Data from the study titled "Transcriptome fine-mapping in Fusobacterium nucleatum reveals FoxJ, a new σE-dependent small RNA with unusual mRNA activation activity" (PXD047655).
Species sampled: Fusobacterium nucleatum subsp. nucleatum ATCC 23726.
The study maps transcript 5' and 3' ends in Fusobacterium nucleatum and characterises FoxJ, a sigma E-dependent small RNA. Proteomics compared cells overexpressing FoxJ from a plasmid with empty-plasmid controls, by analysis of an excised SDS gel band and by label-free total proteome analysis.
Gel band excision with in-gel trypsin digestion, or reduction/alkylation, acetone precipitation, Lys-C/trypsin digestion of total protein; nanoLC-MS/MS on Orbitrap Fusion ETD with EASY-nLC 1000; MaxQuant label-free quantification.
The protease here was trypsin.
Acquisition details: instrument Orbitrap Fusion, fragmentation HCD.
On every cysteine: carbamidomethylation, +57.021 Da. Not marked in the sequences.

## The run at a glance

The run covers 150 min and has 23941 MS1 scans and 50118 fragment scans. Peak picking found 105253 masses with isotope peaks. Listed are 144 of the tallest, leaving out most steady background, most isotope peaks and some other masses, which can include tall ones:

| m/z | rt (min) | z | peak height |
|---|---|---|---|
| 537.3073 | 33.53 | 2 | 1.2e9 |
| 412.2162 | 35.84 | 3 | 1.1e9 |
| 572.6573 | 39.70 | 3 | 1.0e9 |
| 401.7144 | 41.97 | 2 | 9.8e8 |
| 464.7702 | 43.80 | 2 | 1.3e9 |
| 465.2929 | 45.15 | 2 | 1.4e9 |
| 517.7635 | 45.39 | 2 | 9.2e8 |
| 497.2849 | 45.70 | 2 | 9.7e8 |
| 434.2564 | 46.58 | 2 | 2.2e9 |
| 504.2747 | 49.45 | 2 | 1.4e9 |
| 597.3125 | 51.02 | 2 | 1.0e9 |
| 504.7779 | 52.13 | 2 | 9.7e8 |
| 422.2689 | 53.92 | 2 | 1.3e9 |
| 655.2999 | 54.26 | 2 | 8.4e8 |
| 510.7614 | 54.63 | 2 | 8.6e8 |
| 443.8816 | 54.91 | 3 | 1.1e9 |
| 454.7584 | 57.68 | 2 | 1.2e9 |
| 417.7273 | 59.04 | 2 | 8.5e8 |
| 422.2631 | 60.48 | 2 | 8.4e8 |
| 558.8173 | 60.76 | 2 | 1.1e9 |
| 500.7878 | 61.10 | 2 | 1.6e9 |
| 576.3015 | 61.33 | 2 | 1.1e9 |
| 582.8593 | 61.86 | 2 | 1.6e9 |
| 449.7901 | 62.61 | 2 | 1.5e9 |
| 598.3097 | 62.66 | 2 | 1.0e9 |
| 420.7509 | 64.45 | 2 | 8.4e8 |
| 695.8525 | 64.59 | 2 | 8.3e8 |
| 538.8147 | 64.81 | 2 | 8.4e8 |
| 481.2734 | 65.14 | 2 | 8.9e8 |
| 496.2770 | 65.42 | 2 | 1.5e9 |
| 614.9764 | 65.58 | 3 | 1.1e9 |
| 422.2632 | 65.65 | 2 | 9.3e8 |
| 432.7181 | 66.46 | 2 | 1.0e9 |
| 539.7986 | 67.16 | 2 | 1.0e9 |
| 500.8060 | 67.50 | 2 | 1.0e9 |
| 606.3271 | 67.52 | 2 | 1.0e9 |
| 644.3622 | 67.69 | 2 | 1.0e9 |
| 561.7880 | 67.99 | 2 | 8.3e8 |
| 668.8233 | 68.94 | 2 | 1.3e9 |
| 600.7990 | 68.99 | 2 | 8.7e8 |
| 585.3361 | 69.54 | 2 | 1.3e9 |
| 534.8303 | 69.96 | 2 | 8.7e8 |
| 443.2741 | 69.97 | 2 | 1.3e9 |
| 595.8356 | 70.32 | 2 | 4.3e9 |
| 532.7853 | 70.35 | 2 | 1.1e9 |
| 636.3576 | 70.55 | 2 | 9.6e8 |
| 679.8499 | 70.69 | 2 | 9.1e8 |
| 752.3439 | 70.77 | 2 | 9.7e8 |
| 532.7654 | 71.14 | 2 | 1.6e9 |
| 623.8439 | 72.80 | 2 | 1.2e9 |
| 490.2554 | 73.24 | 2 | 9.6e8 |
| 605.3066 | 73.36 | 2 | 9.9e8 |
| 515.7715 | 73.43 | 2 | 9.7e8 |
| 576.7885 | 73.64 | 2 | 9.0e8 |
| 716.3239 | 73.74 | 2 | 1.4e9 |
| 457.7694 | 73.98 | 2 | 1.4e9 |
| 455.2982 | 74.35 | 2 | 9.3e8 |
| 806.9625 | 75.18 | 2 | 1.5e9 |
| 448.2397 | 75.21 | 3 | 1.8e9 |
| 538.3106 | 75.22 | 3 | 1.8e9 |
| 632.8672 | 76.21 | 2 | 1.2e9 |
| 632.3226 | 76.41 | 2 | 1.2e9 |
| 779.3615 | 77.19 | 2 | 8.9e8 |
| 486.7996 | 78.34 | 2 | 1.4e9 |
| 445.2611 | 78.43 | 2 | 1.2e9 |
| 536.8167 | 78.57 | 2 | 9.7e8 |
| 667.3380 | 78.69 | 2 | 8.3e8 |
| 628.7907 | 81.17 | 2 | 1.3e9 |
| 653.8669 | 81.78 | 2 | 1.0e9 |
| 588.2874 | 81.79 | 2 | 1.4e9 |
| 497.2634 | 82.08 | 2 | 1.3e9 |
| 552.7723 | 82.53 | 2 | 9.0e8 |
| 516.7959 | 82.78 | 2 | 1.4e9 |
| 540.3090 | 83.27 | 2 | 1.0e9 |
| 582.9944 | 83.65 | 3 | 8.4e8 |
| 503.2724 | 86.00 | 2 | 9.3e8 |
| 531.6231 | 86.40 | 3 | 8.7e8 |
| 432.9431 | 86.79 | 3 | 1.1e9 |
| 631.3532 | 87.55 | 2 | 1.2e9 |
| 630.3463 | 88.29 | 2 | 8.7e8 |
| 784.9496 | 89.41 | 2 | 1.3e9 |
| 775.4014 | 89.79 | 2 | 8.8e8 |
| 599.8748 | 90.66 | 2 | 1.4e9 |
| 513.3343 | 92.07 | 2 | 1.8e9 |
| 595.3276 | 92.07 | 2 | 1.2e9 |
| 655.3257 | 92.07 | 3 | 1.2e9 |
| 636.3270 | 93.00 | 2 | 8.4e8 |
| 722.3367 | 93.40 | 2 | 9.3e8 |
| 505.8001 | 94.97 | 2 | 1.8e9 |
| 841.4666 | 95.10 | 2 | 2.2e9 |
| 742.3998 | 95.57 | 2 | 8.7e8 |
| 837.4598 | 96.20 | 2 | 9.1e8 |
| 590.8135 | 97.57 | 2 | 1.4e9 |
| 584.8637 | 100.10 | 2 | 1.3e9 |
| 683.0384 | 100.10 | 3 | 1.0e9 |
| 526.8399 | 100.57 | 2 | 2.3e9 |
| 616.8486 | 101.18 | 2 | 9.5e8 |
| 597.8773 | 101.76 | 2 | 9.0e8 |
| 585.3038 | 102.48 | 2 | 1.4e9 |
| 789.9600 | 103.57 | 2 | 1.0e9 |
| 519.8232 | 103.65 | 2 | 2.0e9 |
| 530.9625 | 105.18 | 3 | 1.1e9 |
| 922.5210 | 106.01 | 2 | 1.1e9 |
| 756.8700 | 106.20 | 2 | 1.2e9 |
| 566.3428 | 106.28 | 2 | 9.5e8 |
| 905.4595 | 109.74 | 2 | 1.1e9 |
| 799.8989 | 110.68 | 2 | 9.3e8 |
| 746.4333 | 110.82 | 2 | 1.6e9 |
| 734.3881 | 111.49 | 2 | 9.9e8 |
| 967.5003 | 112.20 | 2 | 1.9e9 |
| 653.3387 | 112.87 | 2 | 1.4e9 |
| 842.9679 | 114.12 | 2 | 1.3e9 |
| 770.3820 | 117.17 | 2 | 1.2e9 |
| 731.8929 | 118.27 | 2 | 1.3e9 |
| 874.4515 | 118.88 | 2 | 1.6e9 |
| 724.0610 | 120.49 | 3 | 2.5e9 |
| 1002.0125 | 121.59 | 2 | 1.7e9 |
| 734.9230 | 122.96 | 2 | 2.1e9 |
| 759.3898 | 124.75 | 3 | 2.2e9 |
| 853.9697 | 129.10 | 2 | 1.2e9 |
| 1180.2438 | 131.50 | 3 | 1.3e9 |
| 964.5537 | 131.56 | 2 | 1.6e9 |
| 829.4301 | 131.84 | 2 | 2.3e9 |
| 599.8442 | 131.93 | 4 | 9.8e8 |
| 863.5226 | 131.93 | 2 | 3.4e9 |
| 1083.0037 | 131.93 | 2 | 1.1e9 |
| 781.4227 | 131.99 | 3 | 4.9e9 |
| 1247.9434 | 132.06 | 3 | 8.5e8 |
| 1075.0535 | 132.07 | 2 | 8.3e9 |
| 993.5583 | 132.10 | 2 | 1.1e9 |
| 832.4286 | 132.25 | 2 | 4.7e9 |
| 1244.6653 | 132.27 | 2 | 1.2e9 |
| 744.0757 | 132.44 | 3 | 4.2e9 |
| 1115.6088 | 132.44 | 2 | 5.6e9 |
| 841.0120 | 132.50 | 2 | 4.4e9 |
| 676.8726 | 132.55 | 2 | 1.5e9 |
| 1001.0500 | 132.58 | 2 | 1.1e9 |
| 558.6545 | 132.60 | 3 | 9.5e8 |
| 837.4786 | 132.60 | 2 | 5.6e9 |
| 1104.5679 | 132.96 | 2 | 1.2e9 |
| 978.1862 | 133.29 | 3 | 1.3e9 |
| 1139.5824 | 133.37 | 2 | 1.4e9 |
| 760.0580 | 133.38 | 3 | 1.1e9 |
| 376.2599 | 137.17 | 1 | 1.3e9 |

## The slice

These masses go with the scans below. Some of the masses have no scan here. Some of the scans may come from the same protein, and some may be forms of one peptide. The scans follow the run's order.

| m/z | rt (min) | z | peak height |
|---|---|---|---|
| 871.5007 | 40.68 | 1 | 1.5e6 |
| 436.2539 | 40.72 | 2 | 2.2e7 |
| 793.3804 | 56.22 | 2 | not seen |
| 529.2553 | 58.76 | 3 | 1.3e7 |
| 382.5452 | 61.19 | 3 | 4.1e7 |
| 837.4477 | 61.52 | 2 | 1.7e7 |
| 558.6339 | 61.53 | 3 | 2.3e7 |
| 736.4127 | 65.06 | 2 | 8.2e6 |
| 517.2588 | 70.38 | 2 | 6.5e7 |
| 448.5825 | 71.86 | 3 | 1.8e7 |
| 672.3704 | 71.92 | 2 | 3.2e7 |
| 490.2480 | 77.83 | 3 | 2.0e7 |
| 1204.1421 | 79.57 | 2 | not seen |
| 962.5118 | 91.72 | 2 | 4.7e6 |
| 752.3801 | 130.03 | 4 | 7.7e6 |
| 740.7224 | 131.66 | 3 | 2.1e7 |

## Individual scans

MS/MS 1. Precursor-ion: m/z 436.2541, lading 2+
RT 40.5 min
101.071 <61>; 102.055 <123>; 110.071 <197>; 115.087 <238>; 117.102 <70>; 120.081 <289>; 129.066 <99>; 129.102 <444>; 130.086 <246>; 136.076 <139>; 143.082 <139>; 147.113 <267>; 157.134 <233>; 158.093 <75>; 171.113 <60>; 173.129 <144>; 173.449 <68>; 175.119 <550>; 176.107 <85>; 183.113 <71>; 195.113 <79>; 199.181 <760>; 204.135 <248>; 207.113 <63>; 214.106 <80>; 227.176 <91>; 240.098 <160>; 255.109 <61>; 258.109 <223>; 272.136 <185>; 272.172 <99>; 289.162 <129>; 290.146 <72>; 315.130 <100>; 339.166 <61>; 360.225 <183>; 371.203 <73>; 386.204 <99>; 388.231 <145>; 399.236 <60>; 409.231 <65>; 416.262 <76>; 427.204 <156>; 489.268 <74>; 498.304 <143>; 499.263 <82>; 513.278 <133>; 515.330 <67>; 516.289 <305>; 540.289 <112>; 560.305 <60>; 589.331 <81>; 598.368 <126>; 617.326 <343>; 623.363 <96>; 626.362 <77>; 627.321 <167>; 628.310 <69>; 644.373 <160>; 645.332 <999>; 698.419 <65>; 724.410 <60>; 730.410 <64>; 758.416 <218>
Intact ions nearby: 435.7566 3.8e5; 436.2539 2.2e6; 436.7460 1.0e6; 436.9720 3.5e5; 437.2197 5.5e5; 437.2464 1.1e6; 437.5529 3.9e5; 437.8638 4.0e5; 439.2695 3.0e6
Peak annotations: 175.119 -> y1, 289.162 -> y2, 388.231 -> y3, 516.289 -> y4, 645.332 -> y5, 758.416 -> y6, 227.176 -> b2, 158.093 -> y1-NH3, 272.136 -> y2-NH3, 371.203 -> y3-NH3, 499.263 -> y4-NH3, 627.321 -> y5-H2O, 628.310 -> y5-NH3, 199.181 -> a2, 101.071 -> imm Q, 102.055 -> imm E
Sequence: LIEQVNR
Assignment confidence: 0.99
From: Thymidylate synthase (thyA, Q8RGP6)
Probably co-isolated: AALGAEGVGK (2+, m/z 436.75): 143.082 -> b2, 147.113 -> y1, 204.135 -> y2, 360.225 -> y4, 489.268 -> y5, 560.305 -> y6, 617.326 -> y7, 730.410 -> y8

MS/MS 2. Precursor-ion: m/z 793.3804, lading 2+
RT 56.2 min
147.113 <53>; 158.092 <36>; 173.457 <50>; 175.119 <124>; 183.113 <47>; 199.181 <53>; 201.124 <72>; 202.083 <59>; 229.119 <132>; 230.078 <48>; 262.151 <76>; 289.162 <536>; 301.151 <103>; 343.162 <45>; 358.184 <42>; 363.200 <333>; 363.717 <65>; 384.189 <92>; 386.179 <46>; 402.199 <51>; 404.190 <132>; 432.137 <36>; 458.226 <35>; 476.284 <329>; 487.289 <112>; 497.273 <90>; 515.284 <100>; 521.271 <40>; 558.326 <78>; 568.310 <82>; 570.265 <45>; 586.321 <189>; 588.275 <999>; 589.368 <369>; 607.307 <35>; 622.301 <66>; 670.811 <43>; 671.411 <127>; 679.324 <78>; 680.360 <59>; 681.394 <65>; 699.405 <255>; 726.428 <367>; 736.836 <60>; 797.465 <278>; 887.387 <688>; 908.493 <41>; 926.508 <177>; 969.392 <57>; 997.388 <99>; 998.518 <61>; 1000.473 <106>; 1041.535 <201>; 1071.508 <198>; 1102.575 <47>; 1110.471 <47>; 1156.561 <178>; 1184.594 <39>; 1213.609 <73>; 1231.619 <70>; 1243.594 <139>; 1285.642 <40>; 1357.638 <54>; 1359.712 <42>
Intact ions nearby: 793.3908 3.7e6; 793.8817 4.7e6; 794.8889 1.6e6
Peak annotations: 175.119 -> y1, 262.151 -> y2, 363.200 -> y3, 476.284 -> y4, 589.368 -> y5, 726.428 -> y6, 797.465 -> y7, 926.508 -> y8, 1041.535 -> y9, 521.271 -> y9²⁺, 1156.561 -> y10, 1243.594 -> y11, 622.301 -> y11²⁺, 1357.638 -> y12, 679.324 -> y12²⁺, 736.836 -> y13²⁺, 229.119 -> b2, 343.162 -> b3, 997.388 -> b9, 1110.471 -> b10, 158.092 -> y1-NH3, 908.493 -> y8-H2O, 670.811 -> y12-NH3²⁺, 201.124 -> a2, 969.392 -> a9, 202.083 -> int NS, 230.078 -> int DN, 432.137 -> int DNSD
Sequence: LDNSDDEAHLITSR
Assignment confidence: 0.99
From: Thymidylate synthase (thyA, Q8RGP6)

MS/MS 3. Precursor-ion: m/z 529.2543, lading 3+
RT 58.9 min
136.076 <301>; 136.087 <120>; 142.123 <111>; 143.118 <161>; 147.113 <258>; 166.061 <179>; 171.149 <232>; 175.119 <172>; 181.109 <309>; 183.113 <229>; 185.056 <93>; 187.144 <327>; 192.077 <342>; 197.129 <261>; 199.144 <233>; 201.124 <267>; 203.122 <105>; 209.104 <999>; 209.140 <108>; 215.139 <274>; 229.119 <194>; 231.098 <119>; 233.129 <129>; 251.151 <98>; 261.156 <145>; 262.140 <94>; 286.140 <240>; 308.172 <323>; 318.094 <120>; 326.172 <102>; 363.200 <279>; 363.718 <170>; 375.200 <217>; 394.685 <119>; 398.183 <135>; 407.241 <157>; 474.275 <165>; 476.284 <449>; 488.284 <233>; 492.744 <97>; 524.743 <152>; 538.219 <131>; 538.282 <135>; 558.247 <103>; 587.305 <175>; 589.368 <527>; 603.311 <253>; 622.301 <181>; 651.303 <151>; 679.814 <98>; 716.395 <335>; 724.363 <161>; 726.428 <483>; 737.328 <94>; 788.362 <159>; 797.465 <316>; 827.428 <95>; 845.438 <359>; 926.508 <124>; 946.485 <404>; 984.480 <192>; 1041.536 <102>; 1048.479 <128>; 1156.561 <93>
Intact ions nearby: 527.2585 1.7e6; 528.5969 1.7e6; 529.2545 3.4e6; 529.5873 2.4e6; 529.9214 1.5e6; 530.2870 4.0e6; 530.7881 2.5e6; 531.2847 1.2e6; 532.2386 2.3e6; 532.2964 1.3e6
The same neutral mass as scan 2, at another charge, but 3 min later. Recurring here: that scan's y4, y5, y6, y7, y8, y9, y10 and y11²⁺.
Peak annotations: 175.119 -> y1, 363.200 -> y3, 476.284 -> y4, 589.368 -> y5, 726.428 -> y6, 363.718 -> y6²⁺, 797.465 -> y7, 926.508 -> y8, 1041.536 -> y9, 1156.561 -> y10, 622.301 -> y11²⁺, 229.119 -> b2, 201.124 -> a2, 318.094 -> int SDD
Sequence: LDNSDDEAHLITSR
Assignment confidence: 0.99
From: Thymidylate synthase (thyA, Q8RGP6)

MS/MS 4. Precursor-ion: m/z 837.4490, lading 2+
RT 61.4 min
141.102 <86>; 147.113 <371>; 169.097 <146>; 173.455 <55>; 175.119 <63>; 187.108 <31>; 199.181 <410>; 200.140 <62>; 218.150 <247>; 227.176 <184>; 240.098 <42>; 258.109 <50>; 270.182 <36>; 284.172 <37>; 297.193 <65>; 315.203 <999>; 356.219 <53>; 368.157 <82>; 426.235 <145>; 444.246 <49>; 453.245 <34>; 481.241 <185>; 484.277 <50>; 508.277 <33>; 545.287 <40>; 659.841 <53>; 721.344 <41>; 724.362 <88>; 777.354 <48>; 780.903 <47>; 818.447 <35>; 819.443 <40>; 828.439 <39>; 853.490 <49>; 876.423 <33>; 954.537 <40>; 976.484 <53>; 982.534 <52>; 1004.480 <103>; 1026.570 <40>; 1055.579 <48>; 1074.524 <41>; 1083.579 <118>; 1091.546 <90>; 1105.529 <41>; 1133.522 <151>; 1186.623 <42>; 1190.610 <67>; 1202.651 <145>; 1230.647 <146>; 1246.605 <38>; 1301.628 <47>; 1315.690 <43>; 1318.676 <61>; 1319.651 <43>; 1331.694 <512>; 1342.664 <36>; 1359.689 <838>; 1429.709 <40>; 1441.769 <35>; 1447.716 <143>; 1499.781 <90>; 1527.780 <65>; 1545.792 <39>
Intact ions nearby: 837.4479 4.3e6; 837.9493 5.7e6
Compared with scan 1, the neutral mass is about 802.39 Da heavier. The peaks in common include scan 1's b2. Shifted by that mass: that scan's y2 to 1091.546 (y9 here), y3 to 1190.610 (y10 here), y4 to 1318.676 (y11 here), y5 to 1447.716 (y12 here).
Peak annotations: 147.113 -> y1, 218.150 -> y2, 315.203 -> y3, 444.246 -> y4, 1091.546 -> y9, 1190.610 -> y10, 1318.676 -> y11, 659.841 -> y11²⁺, 1447.716 -> y12, 724.362 -> y12²⁺, 780.903 -> y13²⁺, 227.176 -> b2, 356.219 -> b3, 484.277 -> b4, 853.490 -> b7, 982.534 -> b8, 1083.579 -> b9, 1230.647 -> b10, 1359.689 -> b11, 1527.780 -> b13, 200.140 -> y2-H2O, 297.193 -> y3-H2O, 426.235 -> y4-H2O, 1074.524 -> y9-NH3, 1429.709 -> y12-H2O, 1342.664 -> b11-NH3, 199.181 -> a2, 954.537 -> a8, 1055.579 -> a9, 1202.651 -> a10, 1331.694 -> a11, 1499.781 -> a13, 828.439 -> precursor-H2O²⁺, 141.102 -> int PA-CO, 169.097 -> int PA, 240.098 -> int EQ-H2O, 258.109 -> int EQ
Sequence: LIEQVNRETFEPAK
Assignment confidence: 0.99
From: Thymidylate synthase (thyA, Q8RGP6)

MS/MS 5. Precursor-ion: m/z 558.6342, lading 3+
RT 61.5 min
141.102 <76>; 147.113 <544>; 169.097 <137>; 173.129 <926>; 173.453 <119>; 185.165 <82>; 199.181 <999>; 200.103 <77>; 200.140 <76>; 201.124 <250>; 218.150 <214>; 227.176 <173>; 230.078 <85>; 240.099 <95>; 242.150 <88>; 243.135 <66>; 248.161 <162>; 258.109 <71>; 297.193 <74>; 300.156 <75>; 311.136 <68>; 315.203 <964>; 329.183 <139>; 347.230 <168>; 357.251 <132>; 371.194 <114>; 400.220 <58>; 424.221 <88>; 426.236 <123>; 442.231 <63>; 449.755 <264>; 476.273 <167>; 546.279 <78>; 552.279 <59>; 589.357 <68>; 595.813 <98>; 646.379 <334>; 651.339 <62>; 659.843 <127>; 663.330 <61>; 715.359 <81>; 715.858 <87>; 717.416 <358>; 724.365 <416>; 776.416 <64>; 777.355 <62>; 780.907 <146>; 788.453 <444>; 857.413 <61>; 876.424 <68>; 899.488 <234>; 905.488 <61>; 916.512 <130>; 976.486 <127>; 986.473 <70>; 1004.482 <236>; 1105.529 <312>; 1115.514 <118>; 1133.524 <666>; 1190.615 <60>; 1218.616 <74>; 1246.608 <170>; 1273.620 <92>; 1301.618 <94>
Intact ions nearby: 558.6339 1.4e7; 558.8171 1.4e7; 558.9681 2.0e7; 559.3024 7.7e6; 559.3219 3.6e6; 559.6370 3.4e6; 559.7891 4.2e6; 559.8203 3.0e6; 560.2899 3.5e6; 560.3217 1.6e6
The same neutral mass as scan 4, at another charge and at about the same time. Shared peaks include scan 4's b2, y1, y2, y3, y10, y11²⁺, y12²⁺ and y13²⁺.
Peak annotations: 147.113 -> y1, 218.150 -> y2, 315.203 -> y3, 546.279 -> y9²⁺, 1190.615 -> y10, 595.813 -> y10²⁺, 659.843 -> y11²⁺, 724.365 -> y12²⁺, 780.907 -> y13²⁺, 227.176 -> b2, 200.140 -> y2-H2O, 201.124 -> y2-NH3, 297.193 -> y3-H2O, 426.236 -> y4-H2O, 715.359 -> y12-H2O²⁺, 199.181 -> a2, 371.194 -> int IEQ, 715.858 -> y12-H2O²⁺ M+1
Sequence: LIEQVNRETFEPAK
Assignment confidence: 0.99
From: Thymidylate synthase (thyA, Q8RGP6)

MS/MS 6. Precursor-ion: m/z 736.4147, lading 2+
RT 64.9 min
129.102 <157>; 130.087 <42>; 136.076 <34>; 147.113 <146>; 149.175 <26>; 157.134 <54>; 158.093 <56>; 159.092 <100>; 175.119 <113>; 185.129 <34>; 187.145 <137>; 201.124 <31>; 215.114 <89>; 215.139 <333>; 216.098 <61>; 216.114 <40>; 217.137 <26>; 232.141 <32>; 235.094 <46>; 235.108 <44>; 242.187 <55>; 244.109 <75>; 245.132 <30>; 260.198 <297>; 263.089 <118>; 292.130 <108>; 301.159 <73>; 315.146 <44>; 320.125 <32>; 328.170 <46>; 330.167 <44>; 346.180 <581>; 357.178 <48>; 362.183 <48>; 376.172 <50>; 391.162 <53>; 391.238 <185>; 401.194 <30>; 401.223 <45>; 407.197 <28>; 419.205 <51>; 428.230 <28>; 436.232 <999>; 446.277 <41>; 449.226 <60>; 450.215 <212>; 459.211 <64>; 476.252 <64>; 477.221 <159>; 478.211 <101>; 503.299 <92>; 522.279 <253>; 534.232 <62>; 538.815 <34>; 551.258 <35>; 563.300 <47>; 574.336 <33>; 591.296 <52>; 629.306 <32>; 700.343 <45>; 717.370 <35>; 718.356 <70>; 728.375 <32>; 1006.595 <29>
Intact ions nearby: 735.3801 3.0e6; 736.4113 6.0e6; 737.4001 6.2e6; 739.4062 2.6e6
Peak annotations: 147.113 -> y1, 1006.595 -> y8, 216.098 -> b2, 629.306 -> b5, 728.375 -> b6, 129.102 -> y1-H2O, 130.087 -> y1-NH3, 136.076 -> imm Y
Sequence: SQLHYVINELKK
Assignment confidence: 0.85
From: Thymidylate synthase (thyA, Q8RGP6)

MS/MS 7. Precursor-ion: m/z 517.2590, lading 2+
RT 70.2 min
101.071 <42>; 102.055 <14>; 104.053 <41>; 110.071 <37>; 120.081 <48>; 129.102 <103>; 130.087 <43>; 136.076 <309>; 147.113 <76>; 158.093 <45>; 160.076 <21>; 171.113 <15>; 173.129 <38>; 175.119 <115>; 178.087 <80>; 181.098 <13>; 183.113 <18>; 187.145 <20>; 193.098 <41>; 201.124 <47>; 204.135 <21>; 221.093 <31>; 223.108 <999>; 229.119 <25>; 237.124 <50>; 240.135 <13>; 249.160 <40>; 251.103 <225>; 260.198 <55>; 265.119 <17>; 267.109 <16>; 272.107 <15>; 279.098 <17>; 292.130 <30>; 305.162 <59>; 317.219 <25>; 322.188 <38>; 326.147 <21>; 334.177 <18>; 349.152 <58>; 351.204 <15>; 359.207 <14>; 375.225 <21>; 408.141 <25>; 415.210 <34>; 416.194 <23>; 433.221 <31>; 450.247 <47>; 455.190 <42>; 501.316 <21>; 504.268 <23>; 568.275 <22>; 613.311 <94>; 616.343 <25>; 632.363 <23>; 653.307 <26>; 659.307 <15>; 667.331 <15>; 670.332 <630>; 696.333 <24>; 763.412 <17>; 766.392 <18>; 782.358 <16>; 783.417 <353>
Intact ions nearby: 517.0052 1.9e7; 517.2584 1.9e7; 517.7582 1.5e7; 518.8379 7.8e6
Peak annotations: 175.119 -> y1, 322.188 -> y2, 450.247 -> y3, 613.311 -> y4, 670.332 -> y5, 783.417 -> y6, 251.103 -> b2, 158.093 -> y1-NH3, 305.162 -> y2-NH3, 433.221 -> y3-NH3, 653.307 -> y5-NH3, 766.392 -> y6-NH3, 223.108 -> a2, 171.113 -> int IG, 193.098 -> int GY-CO, 221.093 -> int GY, 292.130 -> int YQ, 334.177 -> int YIG, 349.152 -> int GYQ, 101.071 -> imm Q, 120.081 -> imm F, 136.076 -> imm Y
Sequence: SYIGYQFR
Assignment confidence: 0.99
From: Thymidylate synthase (thyA, Q8RGP6)

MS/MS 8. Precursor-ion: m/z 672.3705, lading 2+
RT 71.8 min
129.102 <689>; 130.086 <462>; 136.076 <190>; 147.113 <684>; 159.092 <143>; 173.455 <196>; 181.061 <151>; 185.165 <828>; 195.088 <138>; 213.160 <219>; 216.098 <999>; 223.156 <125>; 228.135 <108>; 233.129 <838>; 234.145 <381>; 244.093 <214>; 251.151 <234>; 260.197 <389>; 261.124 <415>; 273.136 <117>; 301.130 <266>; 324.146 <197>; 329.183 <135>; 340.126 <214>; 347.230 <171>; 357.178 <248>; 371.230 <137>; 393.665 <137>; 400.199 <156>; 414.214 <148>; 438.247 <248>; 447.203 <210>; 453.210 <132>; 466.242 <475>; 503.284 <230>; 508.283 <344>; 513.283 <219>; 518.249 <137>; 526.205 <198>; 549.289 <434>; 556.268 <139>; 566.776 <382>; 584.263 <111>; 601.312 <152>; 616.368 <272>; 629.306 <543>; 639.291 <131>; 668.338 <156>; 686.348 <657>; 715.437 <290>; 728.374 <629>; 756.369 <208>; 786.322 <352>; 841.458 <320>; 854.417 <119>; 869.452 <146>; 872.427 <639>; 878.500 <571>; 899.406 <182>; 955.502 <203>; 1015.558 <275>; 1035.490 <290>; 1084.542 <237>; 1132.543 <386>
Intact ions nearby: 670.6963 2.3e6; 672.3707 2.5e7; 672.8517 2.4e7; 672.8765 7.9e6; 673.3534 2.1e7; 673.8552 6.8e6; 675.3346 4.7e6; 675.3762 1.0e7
Compared with scan 6, the neutral mass is about 128.09 Da lighter. The peaks in common include that scan's b2, b5, b6 and y1. Shifted by that mass: that scan's y8 to 878.500 (y7 here).
Peak annotations: 147.113 -> y1, 260.197 -> y2, 503.284 -> y4, 616.368 -> y5, 715.437 -> y6, 878.500 -> y7, 1015.558 -> y8, 508.283 -> y8²⁺, 216.098 -> b2, 329.183 -> b3, 466.242 -> b4, 629.306 -> b5, 728.374 -> b6, 841.458 -> b7, 955.502 -> b8, 1084.542 -> b9, 129.102 -> y1-H2O, 130.086 -> y1-NH3, 371.230 -> y3-H2O, 438.247 -> a4, 601.312 -> a5, 357.178 -> int INE, 400.199 -> int HYV, 414.214 -> int LHY, 513.283 -> int LHYV, 136.076 -> imm Y
Sequence: SQLHYVINELK
Assignment confidence: 0.99
From: Thymidylate synthase (thyA, Q8RGP6)
Probably co-isolated: VLPYWHSDISK (2+, m/z 672.85): 213.160 -> b2, 234.145 -> y2, 347.230 -> y3, 549.289 -> y5, 686.348 -> y6, 872.427 -> y7, 1035.490 -> y8, 1132.543 -> y9

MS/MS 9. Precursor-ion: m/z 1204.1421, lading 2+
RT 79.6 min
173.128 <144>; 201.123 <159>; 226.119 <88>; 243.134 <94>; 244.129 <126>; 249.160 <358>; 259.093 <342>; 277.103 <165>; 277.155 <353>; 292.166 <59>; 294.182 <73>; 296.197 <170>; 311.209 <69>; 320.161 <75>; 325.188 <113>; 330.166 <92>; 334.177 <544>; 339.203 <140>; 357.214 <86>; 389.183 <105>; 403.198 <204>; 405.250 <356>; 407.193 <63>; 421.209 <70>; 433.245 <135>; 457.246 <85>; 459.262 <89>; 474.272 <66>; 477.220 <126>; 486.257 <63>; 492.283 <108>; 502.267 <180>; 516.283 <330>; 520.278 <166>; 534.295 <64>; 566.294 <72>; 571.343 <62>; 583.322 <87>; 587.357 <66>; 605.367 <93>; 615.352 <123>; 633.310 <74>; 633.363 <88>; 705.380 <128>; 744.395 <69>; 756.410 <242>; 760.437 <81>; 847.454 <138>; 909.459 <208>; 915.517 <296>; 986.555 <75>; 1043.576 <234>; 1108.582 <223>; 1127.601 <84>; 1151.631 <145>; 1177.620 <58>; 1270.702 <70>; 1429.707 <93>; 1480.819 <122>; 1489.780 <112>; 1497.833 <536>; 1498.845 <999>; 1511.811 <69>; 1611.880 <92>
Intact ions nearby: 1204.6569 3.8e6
Peak annotations: 277.155 -> b2, 405.250 -> b3, 520.278 -> b4, 633.363 -> b5, 847.454 -> b7, 1127.601 -> y10-H2O, 502.267 -> b4-H2O, 615.352 -> b5-H2O, 1043.576 -> b9-H2O, 249.160 -> a2, 492.283 -> a4, 605.367 -> a5, 330.166 -> int DTI, 357.214 -> int KDI, 407.193 -> int YKD
Sequence: IYKDIVDTIAEKGIWSEGNVR via the M+1 peak
Assignment confidence: 0.50
From: Thymidylate synthase (thyA, Q8RGP6), if the peptide is right

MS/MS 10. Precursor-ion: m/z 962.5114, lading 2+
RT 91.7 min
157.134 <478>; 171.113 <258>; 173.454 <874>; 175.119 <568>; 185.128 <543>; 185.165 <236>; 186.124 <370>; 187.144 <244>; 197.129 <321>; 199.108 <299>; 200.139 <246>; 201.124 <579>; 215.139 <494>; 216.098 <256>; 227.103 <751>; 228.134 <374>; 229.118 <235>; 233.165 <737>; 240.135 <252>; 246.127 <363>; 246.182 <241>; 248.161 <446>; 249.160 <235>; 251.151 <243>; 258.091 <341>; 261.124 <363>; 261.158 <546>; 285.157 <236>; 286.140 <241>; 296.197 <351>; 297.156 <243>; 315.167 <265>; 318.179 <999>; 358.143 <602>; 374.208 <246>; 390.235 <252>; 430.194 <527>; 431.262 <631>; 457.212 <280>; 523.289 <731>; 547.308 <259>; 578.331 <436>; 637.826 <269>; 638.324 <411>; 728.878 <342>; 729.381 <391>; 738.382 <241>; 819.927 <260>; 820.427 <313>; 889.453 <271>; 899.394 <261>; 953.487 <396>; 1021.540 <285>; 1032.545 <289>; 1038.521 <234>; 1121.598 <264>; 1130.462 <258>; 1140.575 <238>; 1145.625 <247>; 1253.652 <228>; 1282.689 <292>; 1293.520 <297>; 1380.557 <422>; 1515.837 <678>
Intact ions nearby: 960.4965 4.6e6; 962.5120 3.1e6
Peak annotations: 261.158 -> y2, 318.179 -> y3, 431.262 -> y4, 1032.545 -> y9, 1145.625 -> y10, 1282.689 -> y11, 819.927 -> y14²⁺, 185.128 -> b2, 1121.598 -> b10, 889.453 -> b16²⁺, 738.382 -> b13-H2O²⁺, 157.134 -> a2, 953.487 -> precursor-H2O²⁺, 285.157 -> int IGN, 820.427 -> y14²⁺ M+1
Sequence: ALTPCVHLTQWSVIGNK
Assignment confidence: 0.99
From: Thymidylate synthase (thyA, Q8RGP6)

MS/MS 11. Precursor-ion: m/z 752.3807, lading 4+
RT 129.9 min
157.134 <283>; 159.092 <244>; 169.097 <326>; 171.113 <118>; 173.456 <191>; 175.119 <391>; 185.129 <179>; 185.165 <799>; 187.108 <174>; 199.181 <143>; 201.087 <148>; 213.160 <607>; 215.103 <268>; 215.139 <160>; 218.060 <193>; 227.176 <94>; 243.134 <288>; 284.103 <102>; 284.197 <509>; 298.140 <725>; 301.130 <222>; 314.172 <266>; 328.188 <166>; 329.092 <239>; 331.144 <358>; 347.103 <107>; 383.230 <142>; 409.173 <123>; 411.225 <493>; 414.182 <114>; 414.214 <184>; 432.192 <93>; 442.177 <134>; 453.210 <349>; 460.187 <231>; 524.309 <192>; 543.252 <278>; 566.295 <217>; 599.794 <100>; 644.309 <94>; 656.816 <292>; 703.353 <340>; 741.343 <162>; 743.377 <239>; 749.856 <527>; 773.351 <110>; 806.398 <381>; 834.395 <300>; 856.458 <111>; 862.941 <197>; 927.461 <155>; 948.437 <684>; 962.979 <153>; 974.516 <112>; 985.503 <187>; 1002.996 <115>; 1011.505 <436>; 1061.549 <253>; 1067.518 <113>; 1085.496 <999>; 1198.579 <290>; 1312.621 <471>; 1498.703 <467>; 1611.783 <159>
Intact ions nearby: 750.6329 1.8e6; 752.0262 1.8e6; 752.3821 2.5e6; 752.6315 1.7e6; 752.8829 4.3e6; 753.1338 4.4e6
Peak annotations: 175.119 -> y1, 453.210 -> y3, 566.295 -> y4, 703.353 -> y5, 834.395 -> y6, 948.437 -> y7, 1085.496 -> y8, 543.252 -> y8²⁺, 1198.579 -> y9, 599.794 -> y9²⁺, 1312.621 -> y10, 656.816 -> y10²⁺, 1498.703 -> y11, 749.856 -> y11²⁺, 1611.783 -> y12, 806.398 -> y12²⁺, 862.941 -> y13²⁺, 927.461 -> y14²⁺, 962.979 -> y15²⁺, 1011.505 -> y16²⁺, 213.160 -> b2, 284.197 -> b3, 743.377 -> b7, 856.458 -> b8, 985.503 -> b9, 741.343 -> y11-NH3²⁺, 1002.996 -> y16-NH3²⁺, 1067.518 -> y17-NH3²⁺, 185.165 -> a2, 157.134 -> int AL-CO, 169.097 -> int PA, 171.113 -> int VA, 185.129 -> int AL, 199.181 -> int II-CO, 201.087 -> int AE, 215.139 -> int LE-CO, 218.060 -> int CG, 227.176 -> int II, 243.134 -> int LE, 298.140 -> int EPA, 301.130 -> int WN, 314.172 -> int ALE, 329.092 -> int ECG-H2O, 331.144 -> int CGL, 347.103 -> int ECG, 411.225 -> int LEPA, 414.214 -> int IWN, 460.187 -> int LECG, 524.309 -> int PAEII, 159.092 -> imm W
Sequence: LVALECGLEPAEIIWNIHNMHIYDR
Assignment confidence: 0.99
From: Thymidylate synthase (thyA, Q8RGP6)

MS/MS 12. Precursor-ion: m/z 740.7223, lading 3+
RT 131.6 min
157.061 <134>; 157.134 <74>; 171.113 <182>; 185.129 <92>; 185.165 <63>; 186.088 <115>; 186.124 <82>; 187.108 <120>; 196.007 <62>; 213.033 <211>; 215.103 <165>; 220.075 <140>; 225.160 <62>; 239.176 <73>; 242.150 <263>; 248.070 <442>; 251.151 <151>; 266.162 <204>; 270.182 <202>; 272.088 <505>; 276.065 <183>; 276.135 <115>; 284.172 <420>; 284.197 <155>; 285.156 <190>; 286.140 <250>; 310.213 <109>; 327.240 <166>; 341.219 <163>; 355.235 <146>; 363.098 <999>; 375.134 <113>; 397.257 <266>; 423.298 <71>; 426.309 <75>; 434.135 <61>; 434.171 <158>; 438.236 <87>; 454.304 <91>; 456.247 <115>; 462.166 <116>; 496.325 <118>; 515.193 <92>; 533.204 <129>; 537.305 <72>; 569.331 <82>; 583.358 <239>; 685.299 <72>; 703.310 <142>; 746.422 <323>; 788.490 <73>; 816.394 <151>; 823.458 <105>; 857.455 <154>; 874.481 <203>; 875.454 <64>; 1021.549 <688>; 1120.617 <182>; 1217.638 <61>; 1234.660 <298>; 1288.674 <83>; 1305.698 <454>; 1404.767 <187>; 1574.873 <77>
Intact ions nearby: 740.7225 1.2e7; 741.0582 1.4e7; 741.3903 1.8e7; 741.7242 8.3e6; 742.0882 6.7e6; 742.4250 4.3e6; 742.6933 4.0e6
Peak annotations: 284.172 -> y2, 397.257 -> y3, 496.325 -> y4, 583.358 -> y5, 746.422 -> y6, 874.481 -> y7, 1021.549 -> y8, 1120.617 -> y9, 1234.660 -> y10, 1305.698 -> y11, 1404.767 -> y12, 1574.873 -> y14, 248.070 -> b2, 363.098 -> b3, 462.166 -> b4, 533.204 -> b5, 703.310 -> b7, 816.394 -> b8, 266.162 -> y2-H2O, 857.455 -> y7-NH3, 1217.638 -> y10-NH3, 1288.674 -> y11-NH3, 515.193 -> b5-H2O, 685.299 -> b7-H2O, 220.075 -> a2, 434.171 -> a4, 157.134 -> int AL-CO, 171.113 -> int VA, 185.129 -> int AL, 186.088 -> int AN, 187.108 -> int SV, 215.103 -> int DV, 242.150 -> int ALG, 251.151 -> int LH, 270.182 -> int GLV, 276.065 -> int CD, 276.135 -> int FQ, 284.197 -> int VAL, 285.156 -> int VAN, 286.140 -> int DVA, 341.219 -> int VALG, 355.235 -> int ALGL, 375.134 -> int CDV
Sequence: SCDVALGLVANVFQYSVLHK
Assignment confidence: 0.99
From: Thymidylate synthase (thyA, Q8RGP6)

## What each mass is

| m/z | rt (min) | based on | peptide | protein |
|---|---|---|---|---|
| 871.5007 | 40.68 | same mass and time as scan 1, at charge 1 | LIEQVNR | thyA |
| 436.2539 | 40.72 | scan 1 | LIEQVNR | thyA |
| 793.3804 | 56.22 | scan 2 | LDNSDDEAHLITSR | thyA |
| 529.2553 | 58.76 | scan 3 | LDNSDDEAHLITSR | thyA |
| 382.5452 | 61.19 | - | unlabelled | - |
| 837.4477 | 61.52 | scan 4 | LIEQVNRETFEPAK | thyA |
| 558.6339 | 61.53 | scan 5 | LIEQVNRETFEPAK | thyA |
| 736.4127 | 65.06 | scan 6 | SQLHYVINELKK | thyA |
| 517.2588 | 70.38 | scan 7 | SYIGYQFR | thyA |
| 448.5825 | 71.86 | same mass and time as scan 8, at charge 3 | SQLHYVINELK | thyA |
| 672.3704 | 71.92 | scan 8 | SQLHYVINELK | thyA |
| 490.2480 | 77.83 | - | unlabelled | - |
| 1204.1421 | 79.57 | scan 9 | IYKDIVDTIAEKGIWSEGNVR via the M+1 peak (uncertain) | thyA, if the peptide is right |
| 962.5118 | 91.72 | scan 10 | ALTPCVHLTQWSVIGNK | thyA |
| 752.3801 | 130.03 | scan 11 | LVALECGLEPAEIIWNIHNMHIYDR | thyA |
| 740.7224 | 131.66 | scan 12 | SCDVALGLVANVFQYSVLHK | thyA |

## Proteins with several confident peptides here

- Scans 1, 2, 3, 4, 5, 6, 7, 8, 10, 11 and 12: 9 peptides of Thymidylate synthase (thyA, Q8RGP6). These scans cover residues 41-62, 122-133, 154-170, 179-223 and 228-241 of its 275 residues. Scan 9 may belong here too.